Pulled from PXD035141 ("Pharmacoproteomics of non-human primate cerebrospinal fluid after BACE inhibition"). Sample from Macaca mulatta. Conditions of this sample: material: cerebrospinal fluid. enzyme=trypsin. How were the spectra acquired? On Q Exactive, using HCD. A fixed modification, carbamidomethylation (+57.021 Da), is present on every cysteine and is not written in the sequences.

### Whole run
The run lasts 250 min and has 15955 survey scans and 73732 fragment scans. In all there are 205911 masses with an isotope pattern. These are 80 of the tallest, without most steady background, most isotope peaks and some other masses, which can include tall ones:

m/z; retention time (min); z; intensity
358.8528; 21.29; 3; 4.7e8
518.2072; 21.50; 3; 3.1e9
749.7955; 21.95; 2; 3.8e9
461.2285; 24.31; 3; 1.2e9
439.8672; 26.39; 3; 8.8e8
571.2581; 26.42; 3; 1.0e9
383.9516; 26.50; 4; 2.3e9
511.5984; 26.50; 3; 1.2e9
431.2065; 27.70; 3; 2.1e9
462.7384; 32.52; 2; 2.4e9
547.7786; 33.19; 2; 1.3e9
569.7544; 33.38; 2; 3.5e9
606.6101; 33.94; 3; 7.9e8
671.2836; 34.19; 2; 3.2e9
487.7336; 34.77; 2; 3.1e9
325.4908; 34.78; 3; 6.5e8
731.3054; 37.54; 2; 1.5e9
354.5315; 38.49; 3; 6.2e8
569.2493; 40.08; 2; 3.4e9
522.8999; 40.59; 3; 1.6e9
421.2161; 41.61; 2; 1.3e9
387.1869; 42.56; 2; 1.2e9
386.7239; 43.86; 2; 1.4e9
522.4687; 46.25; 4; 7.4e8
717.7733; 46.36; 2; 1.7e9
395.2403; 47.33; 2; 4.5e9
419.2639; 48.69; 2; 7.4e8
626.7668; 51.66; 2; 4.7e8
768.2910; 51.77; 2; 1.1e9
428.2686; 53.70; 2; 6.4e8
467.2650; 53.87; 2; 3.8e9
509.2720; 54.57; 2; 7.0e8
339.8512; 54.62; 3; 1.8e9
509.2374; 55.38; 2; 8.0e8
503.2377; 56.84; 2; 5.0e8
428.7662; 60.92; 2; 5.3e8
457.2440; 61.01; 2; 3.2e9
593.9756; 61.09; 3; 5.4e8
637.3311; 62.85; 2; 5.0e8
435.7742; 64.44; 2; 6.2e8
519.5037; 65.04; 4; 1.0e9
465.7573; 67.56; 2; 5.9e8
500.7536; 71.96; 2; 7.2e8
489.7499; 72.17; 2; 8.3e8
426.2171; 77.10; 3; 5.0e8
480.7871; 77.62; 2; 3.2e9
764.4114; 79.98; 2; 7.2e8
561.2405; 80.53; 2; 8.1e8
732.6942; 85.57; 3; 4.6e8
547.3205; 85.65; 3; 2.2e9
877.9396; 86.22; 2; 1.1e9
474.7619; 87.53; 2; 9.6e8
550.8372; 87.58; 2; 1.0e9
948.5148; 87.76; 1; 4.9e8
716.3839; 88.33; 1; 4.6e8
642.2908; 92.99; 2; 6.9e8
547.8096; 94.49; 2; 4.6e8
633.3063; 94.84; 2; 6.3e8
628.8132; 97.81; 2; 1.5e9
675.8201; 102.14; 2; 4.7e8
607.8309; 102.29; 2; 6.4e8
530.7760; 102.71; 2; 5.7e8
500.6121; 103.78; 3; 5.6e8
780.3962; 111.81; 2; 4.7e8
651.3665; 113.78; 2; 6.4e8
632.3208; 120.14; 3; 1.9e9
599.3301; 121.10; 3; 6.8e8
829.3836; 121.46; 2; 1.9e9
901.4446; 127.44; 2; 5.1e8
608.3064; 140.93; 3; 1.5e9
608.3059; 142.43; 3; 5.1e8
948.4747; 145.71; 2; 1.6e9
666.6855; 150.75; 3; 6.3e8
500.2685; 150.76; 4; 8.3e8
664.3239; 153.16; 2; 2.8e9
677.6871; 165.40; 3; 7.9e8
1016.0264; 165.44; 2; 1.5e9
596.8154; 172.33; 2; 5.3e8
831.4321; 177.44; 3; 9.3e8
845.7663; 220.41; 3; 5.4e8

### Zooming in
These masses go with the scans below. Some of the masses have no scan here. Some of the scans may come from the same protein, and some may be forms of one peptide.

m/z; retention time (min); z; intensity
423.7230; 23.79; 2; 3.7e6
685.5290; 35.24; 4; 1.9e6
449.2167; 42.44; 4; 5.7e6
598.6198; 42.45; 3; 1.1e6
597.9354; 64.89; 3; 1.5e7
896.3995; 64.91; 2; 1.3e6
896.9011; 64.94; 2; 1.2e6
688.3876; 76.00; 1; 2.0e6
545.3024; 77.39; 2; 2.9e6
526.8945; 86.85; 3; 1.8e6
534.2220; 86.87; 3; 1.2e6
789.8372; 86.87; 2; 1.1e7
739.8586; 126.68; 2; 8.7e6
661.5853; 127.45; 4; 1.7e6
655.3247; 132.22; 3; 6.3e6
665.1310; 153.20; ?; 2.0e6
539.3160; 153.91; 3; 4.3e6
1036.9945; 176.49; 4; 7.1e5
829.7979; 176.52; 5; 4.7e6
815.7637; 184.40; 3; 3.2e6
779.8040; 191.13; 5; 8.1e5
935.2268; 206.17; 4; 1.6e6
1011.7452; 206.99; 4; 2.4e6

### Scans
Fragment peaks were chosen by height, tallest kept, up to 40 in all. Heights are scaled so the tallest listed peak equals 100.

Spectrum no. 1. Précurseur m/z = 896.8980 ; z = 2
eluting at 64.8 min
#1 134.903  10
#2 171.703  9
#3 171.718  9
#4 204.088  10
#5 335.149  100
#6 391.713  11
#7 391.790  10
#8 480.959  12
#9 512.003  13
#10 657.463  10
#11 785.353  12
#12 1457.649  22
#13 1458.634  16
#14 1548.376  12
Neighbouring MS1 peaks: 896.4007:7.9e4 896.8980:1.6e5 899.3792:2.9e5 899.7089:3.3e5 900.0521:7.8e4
Assignment: GRCFELQEAGPPDCR selected as M+1 - low
Interpreted peaks: 335.149: y2, 1457.649: b13

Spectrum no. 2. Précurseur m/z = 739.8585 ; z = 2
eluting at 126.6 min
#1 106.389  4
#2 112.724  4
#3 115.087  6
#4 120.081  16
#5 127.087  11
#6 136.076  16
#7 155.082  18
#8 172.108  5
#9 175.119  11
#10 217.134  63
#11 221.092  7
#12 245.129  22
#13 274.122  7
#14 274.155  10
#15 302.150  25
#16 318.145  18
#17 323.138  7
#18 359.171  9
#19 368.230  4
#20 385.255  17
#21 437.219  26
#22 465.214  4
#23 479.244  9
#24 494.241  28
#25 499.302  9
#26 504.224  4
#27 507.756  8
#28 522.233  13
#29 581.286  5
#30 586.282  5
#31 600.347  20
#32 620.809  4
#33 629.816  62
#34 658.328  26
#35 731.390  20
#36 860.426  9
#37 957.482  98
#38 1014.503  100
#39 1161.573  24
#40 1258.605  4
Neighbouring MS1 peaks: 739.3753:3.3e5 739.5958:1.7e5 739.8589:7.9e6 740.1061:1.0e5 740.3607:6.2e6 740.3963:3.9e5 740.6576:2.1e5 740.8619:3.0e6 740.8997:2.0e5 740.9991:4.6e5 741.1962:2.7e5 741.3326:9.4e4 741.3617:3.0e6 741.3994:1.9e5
Assignment: YGPFGPEMTNPLR - very high
Interpreted peaks: 175.119: y1, 385.255: y3, 499.302: y4, 600.347: y5, 731.390: y6, 860.426: y7, 957.482: y8, 479.244: y8²⁺, 1014.503: y9, 507.756: y9²⁺, 1161.573: y10, 581.286: y10²⁺, 629.816: y11²⁺, 658.328: y12²⁺, 221.092: b2, 318.145: b3, 465.214: b4, 522.233: b5, 368.230: y3-NH3, 620.809: y11-H2O²⁺, 504.224: b5-H2O, 437.219: a4, 494.241: a5, 127.087: GP-CO internal, 155.082: GP internal, 217.134: PF-CO internal, 245.129: PF internal, 302.150: GPF internal, 359.171: GPFG internal, 120.081: immonium F, 136.076: immonium Y

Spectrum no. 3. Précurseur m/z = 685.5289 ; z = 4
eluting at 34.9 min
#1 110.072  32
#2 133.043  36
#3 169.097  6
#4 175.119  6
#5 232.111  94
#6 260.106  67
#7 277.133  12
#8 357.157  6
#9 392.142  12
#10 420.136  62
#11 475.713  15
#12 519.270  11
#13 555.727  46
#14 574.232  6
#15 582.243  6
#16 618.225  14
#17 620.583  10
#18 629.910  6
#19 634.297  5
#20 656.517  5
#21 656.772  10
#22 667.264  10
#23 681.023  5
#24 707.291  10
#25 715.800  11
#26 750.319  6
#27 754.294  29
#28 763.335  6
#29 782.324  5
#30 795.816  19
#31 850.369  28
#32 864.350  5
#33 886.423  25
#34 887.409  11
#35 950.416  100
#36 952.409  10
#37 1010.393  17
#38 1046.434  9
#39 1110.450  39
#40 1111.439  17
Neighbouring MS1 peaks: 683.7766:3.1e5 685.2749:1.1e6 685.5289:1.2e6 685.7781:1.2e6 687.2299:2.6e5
Assignment: DRCGEVRNEENACHCSEDCLAR selected as M+2 - high
Interpreted peaks: 175.119: y1, 519.270: y4, 634.297: y5, 763.335: y6, 850.369: y7, 1010.393: y8, 574.232: y9²⁺, 707.291: y17³⁺, 750.319: y18³⁺, 618.225: b5, 715.800: b12²⁺, 795.816: b13²⁺, 864.350: b14²⁺, 629.910: b15³⁺, 110.072: immonium H, 133.043: immonium C(cam)

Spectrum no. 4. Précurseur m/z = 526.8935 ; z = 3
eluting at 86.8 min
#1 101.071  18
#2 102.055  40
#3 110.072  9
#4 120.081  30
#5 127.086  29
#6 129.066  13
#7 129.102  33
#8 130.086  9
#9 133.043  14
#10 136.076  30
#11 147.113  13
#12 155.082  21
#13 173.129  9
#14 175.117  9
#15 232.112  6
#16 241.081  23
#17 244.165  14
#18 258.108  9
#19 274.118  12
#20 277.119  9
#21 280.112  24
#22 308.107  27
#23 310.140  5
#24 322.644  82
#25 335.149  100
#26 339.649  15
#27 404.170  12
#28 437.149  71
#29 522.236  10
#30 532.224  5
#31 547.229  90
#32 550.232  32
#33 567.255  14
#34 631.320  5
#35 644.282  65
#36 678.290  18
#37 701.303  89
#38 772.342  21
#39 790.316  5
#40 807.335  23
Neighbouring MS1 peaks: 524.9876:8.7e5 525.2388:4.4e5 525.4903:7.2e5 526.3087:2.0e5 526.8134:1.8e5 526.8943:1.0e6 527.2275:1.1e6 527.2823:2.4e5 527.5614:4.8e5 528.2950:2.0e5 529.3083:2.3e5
Assignment: CFELQEAGPPDCR - very high
Interpreted peaks: 175.117: y1, 335.149: y2, 547.229: y4, 274.118: y4²⁺, 644.282: y5, 322.644: y5²⁺, 701.303: y6, 772.342: y7, 308.107: b2, 437.149: b3, 550.232: b4, 678.290: b5, 807.335: b6, 532.224: b4-H2O, 133.043: a1, 280.112: a2, 522.236: a4, 127.086: GP-CO internal, 129.066: AG internal, 155.082: GP internal, 258.108: QE internal, 277.119: FE internal, 310.140: PPD internal, 101.071: immonium Q, 102.055: immonium E, 120.081: immonium F

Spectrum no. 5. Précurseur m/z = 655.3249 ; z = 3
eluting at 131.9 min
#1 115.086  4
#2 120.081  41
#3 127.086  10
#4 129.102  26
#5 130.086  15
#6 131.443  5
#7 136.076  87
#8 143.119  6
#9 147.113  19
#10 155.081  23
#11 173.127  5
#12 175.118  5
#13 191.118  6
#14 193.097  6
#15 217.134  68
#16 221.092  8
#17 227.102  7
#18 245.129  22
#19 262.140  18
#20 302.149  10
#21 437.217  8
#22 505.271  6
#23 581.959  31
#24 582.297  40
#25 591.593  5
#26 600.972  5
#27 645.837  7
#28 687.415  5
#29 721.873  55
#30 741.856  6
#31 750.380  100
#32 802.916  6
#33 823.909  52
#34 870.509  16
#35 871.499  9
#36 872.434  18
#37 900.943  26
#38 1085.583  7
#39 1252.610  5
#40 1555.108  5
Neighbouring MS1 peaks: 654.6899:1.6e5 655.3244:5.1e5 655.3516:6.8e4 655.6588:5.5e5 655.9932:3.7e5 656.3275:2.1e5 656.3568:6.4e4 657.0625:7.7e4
Against scan 2, this peptide measures about 485.25 Da heavier. Recurring here: that scan's b2. Moved by the same mass, divided by the ion's charge: scan 2's y3 to 870.509 (y7 here), y5 to 1085.583 (y9 here), y8²⁺ to 721.873 (y12²⁺ here), y9²⁺ to 750.380 (y13²⁺ here), y10²⁺ to 823.909 (y14²⁺ here).
Assignment: YGPFGPEMTNPLREIDK - very high
Interpreted peaks: 147.113: y1, 262.140: y2, 870.509: y7, 1085.583: y9, 721.873: y12²⁺, 750.380: y13²⁺, 823.909: y14²⁺, 872.434: y15²⁺, 581.959: y15³⁺, 900.943: y16²⁺, 600.972: y16³⁺, 221.092: b2, 129.102: y1-H2O, 130.086: y1-NH3, 741.856: y13-NH3²⁺, 193.097: a2, 127.086: GP-CO internal, 155.081: GP internal, 217.134: PF-CO internal, 227.102: PE internal, 245.129: PF internal, 302.149: GPF internal, 120.081: immonium F, 136.076: immonium Y, 582.297: y15³⁺ isotope

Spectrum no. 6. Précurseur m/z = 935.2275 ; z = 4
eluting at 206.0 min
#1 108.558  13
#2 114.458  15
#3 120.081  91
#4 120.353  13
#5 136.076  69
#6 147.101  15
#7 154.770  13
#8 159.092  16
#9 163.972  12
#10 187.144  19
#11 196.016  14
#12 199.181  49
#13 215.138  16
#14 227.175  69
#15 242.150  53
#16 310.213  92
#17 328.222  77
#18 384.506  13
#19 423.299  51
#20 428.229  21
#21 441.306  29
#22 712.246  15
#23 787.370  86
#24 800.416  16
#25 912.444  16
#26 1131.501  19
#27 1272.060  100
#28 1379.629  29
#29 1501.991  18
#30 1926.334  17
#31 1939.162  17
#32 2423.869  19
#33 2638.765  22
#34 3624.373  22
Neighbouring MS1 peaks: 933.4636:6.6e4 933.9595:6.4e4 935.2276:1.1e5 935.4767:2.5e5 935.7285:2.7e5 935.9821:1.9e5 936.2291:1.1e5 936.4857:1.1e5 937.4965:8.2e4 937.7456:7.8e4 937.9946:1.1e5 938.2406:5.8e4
Assignment: ILTILQWLTLPDSERPSVYAFYSEQPDFSGHK - low
Interpreted peaks: 428.229: y4, 787.370: y7, 1131.501: y10, 227.175: b2, 328.222: b3, 441.306: b4, 310.213: b3-H2O, 423.299: b4-H2O, 199.181: a2, 187.144: LT-CO internal, 215.138: LT internal, 242.150: LQ internal, 120.081: immonium F, 136.076: immonium Y, 159.092: immonium W

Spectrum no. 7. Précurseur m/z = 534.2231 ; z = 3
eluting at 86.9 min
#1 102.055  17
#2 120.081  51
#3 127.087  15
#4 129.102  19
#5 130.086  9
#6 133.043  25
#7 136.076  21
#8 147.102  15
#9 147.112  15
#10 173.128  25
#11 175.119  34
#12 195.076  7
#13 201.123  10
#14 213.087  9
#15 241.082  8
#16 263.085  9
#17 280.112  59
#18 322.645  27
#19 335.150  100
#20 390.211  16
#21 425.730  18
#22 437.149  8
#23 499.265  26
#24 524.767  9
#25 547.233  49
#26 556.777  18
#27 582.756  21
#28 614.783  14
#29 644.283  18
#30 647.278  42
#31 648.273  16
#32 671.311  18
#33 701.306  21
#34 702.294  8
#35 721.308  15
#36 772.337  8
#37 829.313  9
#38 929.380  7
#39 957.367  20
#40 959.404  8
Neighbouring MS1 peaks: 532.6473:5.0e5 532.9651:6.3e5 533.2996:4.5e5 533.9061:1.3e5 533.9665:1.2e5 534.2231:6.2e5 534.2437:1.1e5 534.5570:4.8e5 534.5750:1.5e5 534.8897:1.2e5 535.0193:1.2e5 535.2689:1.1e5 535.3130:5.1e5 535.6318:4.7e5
Against scan 4, this peptide measures about 21.99 Da heavier. Shared peaks include scan 4's b3, y1, y2, y4, y5, y5²⁺, y6 and y7. Moved by the same mass: scan 4's b6 to 829.313.
Assignment: CFELQEAGPPDCR, carrying a sodium ion in place of a proton (+21.982 Da) at an undetermined site - high
Interpreted peaks: 175.119: y1, 335.150: y2, 547.233: y4, 644.283: y5, 322.645: y5²⁺, 701.306: y6, 772.337: y7, 582.756: y10²⁺, 647.278: y11²⁺, 437.149: b3, 829.313: b6, 957.367: b8, 133.043: a1, 280.112: a2, 929.380: a8, 213.087: PD internal, 102.055: immonium E, 120.081: immonium F

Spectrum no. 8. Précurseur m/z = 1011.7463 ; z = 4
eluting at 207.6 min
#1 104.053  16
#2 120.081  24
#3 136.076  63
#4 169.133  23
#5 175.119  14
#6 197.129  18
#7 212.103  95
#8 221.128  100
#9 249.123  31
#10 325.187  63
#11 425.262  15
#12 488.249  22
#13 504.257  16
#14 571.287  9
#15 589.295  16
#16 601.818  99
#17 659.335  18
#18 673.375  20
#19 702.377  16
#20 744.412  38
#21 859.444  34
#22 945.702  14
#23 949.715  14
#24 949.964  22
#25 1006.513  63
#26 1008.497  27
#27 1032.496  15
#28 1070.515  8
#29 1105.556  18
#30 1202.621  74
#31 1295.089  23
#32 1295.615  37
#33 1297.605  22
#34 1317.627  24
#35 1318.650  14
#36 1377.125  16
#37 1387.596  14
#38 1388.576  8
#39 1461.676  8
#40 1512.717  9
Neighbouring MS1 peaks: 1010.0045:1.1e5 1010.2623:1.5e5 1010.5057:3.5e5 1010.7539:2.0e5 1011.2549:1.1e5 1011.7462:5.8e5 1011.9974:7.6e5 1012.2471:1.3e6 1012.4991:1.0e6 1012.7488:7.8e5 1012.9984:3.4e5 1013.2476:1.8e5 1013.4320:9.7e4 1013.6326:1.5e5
Assignment: TFPNLYTLATGLYPESHGIVGNSMYDPVFDATFHLR - high
Interpreted peaks: 175.119: y1, 425.262: y3, 673.375: y5, 744.412: y6, 859.444: y7, 1006.513: y8, 1202.621: y10, 601.818: y10²⁺, 659.335: y11²⁺, 1295.089: y23²⁺, 1461.676: y26²⁺, 1008.497: y27³⁺, 949.715: y34⁴⁺, 249.123: b2, 1032.496: y18-H2O²⁺, 1105.556: b10-NH3, 221.128: a2, 169.133: PV-CO internal, 197.129: PV internal, 212.103: PN internal, 325.187: PNL internal, 488.249: PNLY internal, 589.295: PNLYT internal, 702.377: PNLYTL internal, 104.053: immonium M, 120.081: immonium F, 136.076: immonium Y, 949.964: y34⁴⁺ isotope

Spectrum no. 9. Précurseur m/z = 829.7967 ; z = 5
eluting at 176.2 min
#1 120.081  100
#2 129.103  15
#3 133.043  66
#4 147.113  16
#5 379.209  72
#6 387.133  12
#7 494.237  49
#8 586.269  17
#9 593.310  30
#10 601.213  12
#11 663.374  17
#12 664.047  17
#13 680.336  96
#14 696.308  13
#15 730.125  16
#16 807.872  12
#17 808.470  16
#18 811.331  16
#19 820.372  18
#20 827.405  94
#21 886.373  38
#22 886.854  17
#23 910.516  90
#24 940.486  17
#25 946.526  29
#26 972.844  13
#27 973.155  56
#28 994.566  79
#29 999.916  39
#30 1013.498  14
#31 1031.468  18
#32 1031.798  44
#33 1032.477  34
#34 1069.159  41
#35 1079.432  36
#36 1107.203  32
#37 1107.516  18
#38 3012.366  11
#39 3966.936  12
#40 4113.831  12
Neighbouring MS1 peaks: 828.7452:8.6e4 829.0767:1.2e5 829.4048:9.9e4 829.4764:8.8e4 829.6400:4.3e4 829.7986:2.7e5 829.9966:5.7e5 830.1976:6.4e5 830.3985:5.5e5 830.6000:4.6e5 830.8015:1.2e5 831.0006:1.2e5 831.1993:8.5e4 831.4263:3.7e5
Assignment: GESHWVDDDCEEIKAPECPAGFVRPPLIIFSVDGFR - high
Interpreted peaks: 379.209: y3, 494.237: y4, 593.310: y5, 680.336: y6, 827.405: y7, 940.486: y8, 808.470: y14²⁺, 910.516: y16²⁺, 994.566: y18²⁺, 663.374: y18³⁺, 696.308: b6, 811.331: b7, 601.213: b10²⁺, 886.373: b15²⁺, 1079.432: b18²⁺, 1031.468: b27³⁺, 1069.159: b28³⁺, 387.133: PEC internal, 120.081: immonium F, 133.043: immonium C(cam), 1031.798: b27³⁺ isotope

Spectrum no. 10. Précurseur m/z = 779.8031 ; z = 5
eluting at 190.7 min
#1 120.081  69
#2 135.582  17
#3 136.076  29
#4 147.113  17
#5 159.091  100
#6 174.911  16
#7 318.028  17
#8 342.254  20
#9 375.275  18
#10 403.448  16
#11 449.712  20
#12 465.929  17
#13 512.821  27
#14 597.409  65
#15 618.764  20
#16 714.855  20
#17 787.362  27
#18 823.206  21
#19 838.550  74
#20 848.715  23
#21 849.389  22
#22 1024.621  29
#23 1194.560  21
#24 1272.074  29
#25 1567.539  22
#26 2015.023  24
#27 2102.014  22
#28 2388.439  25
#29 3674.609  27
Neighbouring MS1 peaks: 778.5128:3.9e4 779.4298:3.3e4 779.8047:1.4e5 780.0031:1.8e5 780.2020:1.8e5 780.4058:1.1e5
Assignment: RILTILQWLTLPDSERPSVYAFYSEQPDFSGHK selected as M+1 - low
Interpreted peaks: 147.113: y1, 787.362: y7, 1272.074: y22²⁺, 597.409: b5, 838.550: b7, 1024.621: b8, 512.821: b8²⁺, 449.712: y8-NH3²⁺, 120.081: immonium F, 136.076: immonium Y, 159.091: immonium W

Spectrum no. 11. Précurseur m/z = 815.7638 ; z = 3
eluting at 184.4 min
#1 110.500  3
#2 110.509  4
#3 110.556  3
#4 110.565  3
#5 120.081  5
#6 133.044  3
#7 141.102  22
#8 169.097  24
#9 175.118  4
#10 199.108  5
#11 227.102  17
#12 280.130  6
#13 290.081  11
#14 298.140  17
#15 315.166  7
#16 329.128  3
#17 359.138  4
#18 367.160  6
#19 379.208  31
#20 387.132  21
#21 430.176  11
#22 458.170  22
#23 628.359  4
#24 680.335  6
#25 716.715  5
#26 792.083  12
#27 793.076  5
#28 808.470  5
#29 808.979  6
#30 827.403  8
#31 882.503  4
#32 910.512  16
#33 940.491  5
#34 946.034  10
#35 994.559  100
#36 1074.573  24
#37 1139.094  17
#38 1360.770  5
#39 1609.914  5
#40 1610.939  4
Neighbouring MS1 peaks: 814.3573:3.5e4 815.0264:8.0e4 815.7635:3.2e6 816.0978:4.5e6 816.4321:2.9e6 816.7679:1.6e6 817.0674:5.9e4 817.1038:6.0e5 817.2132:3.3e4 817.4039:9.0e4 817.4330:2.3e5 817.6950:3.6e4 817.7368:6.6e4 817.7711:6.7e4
Against scan 9, the neutral mass is about 1699.68 Da lighter. The peaks in common include that scan's y3, y6, y7, y8, y14²⁺, y16²⁺ and y18²⁺.
Assignment: APECPAGFVRPPLIIFSVDGFR - very high
Interpreted peaks: 175.118: y1, 379.208: y3, 680.335: y6, 827.403: y7, 940.491: y8, 1360.770: y12, 808.470: y14²⁺, 910.512: y16²⁺, 946.034: y17²⁺, 994.559: y18²⁺, 1074.573: y19²⁺, 716.715: y19³⁺, 1139.094: y20²⁺, 792.083: y21³⁺, 169.097: b2, 298.140: b3, 458.170: b4, 280.130: b3-H2O, 141.102: a2, 430.176: a4, 199.108: PE-CO internal, 227.102: PE internal, 290.081: EC internal, 329.128: CPA internal, 387.132: PEC internal, 628.359: PAGFVR internal, 120.081: immonium F, 133.044: immonium C(cam)

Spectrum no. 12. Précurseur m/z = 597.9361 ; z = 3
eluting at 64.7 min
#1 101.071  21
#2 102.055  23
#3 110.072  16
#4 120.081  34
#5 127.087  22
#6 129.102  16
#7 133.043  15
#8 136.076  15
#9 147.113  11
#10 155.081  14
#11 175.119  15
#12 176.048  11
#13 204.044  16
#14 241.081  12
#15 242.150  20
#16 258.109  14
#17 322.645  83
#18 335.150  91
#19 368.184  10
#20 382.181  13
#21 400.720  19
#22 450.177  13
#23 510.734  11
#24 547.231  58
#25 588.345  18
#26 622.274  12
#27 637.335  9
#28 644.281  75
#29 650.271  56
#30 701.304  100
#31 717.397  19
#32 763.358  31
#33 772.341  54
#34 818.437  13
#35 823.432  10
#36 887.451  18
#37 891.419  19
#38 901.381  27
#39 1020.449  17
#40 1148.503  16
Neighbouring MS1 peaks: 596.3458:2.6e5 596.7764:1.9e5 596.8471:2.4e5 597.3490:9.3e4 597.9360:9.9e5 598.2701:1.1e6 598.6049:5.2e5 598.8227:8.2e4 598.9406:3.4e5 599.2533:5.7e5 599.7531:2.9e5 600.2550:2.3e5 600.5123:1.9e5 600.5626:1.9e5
Compared with scan 4, this peptide measures about 213.13 Da heavier. Shared peaks include that scan's y1, y2, y4, y5, y5²⁺, y6 and y7. Shifted by that mass: that scan's b3 to 650.271 (b5 here), b4 to 763.358 (b6 here), b5 to 891.419 (b7 here), b6 to 1020.449 (b8 here).
Assignment: GRCFELQEAGPPDCR - very high
Interpreted peaks: 175.119: y1, 335.150: y2, 450.177: y3, 547.231: y4, 644.281: y5, 322.645: y5²⁺, 701.304: y6, 772.341: y7, 901.381: y8, 650.271: b5, 763.358: b6, 382.181: b6²⁺, 891.419: b7, 1020.449: b8, 510.734: b8²⁺, 622.274: a5, 127.087: GP-CO internal, 155.081: GP internal, 242.150: LQ internal, 258.109: QE internal, 101.071: immonium Q, 102.055: immonium E, 120.081: immonium F, 133.043: immonium C(cam)

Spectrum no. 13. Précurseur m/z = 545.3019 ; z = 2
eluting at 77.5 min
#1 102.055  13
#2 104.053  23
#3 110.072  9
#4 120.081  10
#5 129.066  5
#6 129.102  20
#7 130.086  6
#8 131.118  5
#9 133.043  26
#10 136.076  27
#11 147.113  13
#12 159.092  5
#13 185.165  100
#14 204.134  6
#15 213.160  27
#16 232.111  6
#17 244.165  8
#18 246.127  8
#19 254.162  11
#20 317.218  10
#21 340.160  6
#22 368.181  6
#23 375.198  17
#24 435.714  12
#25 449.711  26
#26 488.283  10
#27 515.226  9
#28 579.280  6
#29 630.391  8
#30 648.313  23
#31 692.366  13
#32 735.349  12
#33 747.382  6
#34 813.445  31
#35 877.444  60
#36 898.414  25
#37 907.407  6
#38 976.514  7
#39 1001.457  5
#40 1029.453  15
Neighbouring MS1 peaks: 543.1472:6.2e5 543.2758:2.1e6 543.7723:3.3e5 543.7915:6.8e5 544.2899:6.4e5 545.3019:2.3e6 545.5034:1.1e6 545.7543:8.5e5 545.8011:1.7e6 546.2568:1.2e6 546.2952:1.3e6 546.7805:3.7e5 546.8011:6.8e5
Assignment: IVGQLM(+15.99)DGLK - very high
Interpreted peaks: 147.113: y1, 317.218: y3, 579.280: y5, 692.366: y6, 877.444: y8, 976.514: y9, 213.160: b2, 129.102: y1-H2O, 130.086: y1-NH3, 813.445: y8-CH4SO, 185.165: a2, 104.053: immonium M

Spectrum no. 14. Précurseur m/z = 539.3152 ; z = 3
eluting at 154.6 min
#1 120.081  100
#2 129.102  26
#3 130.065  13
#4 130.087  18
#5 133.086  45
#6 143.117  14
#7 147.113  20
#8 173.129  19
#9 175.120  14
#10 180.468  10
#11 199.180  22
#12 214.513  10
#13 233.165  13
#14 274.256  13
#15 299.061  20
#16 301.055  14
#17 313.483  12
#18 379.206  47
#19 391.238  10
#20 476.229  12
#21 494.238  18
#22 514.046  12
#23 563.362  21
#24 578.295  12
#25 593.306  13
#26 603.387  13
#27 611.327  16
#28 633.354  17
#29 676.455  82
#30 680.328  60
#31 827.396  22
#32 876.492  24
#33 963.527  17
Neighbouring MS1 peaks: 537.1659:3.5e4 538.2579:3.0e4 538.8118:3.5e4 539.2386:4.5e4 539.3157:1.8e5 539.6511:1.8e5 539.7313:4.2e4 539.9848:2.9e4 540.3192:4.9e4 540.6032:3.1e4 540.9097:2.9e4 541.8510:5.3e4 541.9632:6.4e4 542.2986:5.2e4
Relative to scan 11, this peptide measures about 829.35 Da lighter. Shared peaks include scan 11's y1, y3, y6 and y7.
Assignment: VRPPLIIFSVDGFR - very high
Interpreted peaks: 175.120: y1, 379.206: y3, 494.238: y4, 593.306: y5, 680.328: y6, 827.396: y7, 563.362: b5, 676.455: b6, 476.229: y4-H2O, 120.081: immonium F

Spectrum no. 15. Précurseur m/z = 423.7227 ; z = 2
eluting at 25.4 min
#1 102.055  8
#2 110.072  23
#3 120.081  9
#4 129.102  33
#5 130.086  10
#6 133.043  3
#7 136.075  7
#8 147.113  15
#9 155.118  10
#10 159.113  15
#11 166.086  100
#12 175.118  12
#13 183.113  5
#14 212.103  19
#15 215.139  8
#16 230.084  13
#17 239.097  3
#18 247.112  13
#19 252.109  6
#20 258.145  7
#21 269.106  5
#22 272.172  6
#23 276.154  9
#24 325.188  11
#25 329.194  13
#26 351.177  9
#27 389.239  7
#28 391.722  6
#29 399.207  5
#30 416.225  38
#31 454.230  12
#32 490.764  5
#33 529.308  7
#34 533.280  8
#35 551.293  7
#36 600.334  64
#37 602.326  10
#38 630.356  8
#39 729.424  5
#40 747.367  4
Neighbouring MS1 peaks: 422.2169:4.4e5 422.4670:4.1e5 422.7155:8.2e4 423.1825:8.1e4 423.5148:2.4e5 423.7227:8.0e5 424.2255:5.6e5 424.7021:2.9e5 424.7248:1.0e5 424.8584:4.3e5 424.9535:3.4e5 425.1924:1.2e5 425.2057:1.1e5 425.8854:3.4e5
Assignment: VM(+15.99)PNIEK - very high
Interpreted peaks: 147.113: y1, 276.154: y2, 389.239: y3, 600.334: y5, 747.367: y6, 247.112: b2, 129.102: y1-H2O, 130.086: y1-NH3, 258.145: y2-H2O, 183.113: b2-CH4SO, 391.722: prec-CH4SO²⁺, 325.188: PNI internal, 454.230: PNIE internal, 102.055: immonium E

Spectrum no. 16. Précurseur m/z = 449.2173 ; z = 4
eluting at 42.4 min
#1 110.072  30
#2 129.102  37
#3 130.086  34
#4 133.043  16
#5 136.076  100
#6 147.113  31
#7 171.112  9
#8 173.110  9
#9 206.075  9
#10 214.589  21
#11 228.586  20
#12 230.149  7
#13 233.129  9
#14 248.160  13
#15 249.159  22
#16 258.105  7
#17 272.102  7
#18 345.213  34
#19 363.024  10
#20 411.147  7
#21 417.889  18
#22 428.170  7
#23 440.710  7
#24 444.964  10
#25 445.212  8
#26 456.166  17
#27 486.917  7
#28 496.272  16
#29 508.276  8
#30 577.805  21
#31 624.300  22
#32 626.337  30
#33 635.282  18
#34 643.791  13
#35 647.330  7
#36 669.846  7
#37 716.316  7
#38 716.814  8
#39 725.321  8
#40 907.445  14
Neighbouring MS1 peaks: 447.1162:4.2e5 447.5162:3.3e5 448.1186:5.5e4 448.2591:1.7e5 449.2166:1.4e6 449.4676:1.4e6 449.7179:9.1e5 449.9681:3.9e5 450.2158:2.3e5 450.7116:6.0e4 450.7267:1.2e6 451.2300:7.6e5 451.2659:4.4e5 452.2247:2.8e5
Assignment: CGTHSPYMRPVYPTK - very high
Interpreted peaks: 147.113: y1, 248.160: y2, 345.213: y3, 173.110: y3²⁺, 508.276: y4, 496.272: y8²⁺, 577.805: y9²⁺, 417.889: y10³⁺, 669.846: y11²⁺, 456.166: b4, 228.586: b4²⁺, 272.102: b5²⁺, 643.791: b11²⁺, 725.321: b12²⁺, 129.102: y1-H2O, 130.086: y1-NH3, 230.149: y2-H2O, 635.282: b11-NH3²⁺, 716.316: b12-H2O²⁺, 716.814: b12-NH3²⁺, 133.043: a1, 428.170: a4, 444.964: prec-NH3⁴⁺, 110.072: immonium H, 136.076: immonium Y, 445.212: prec-NH3⁴⁺ isotope

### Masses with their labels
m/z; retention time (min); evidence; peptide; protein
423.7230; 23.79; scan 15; VM(+15.99)PNIEK; ENPP2
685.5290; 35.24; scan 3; DRCGEVRNEENACHCSEDCLAR selected as M+2; ENPP2
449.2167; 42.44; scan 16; CGTHSPYMRPVYPTK; ENPP2
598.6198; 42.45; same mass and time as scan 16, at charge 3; CGTHSPYMRPVYPTK; ENPP2
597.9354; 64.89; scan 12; GRCFELQEAGPPDCR; ENPP2
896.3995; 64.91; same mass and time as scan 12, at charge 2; GRCFELQEAGPPDCR; ENPP2
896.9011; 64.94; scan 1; GRCFELQEAGPPDCR selected as M+1 (uncertain); ENPP2, if the peptide is right
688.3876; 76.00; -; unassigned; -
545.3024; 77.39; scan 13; IVGQLM(+15.99)DGLK; ENPP2
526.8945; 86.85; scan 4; CFELQEAGPPDCR; ENPP2
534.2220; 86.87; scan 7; CFELQEAGPPDCR with a sodium ion in place of a proton (+21.982 Da); the site is not settled; ENPP2
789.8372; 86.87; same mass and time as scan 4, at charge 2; CFELQEAGPPDCR; ENPP2
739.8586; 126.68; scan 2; YGPFGPEMTNPLR; ENPP2
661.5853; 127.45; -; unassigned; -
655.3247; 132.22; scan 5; YGPFGPEMTNPLREIDK; ENPP2
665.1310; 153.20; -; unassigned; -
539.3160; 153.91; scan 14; VRPPLIIFSVDGFR; ENPP2
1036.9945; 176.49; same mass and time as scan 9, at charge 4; GESHWVDDDCEEIKAPECPAGFVRPPLIIFSVDGFR; ENPP2
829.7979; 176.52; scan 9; GESHWVDDDCEEIKAPECPAGFVRPPLIIFSVDGFR; ENPP2
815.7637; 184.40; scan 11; APECPAGFVRPPLIIFSVDGFR; ENPP2
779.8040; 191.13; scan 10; RILTILQWLTLPDSERPSVYAFYSEQPDFSGHK selected as M+1 (uncertain); ENPP2, if the peptide is right
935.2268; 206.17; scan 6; ILTILQWLTLPDSERPSVYAFYSEQPDFSGHK (uncertain); ENPP2, if the peptide is right
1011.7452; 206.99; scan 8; TFPNLYTLATGLYPESHGIVGNSMYDPVFDATFHLR; ENPP2

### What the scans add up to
- Scans 2, 3, 4, 5, 7, 8, 9, 11, 12, 13, 14, 15 and 16: 12 peptides of Autotaxin (ENPP2, F7CJD6). These scans cover residues 57-71, 102-123, 136-171, 181-187, 191-241 and 314-340 of its 884 residues. Scans 1, 6 and 10 may belong here too.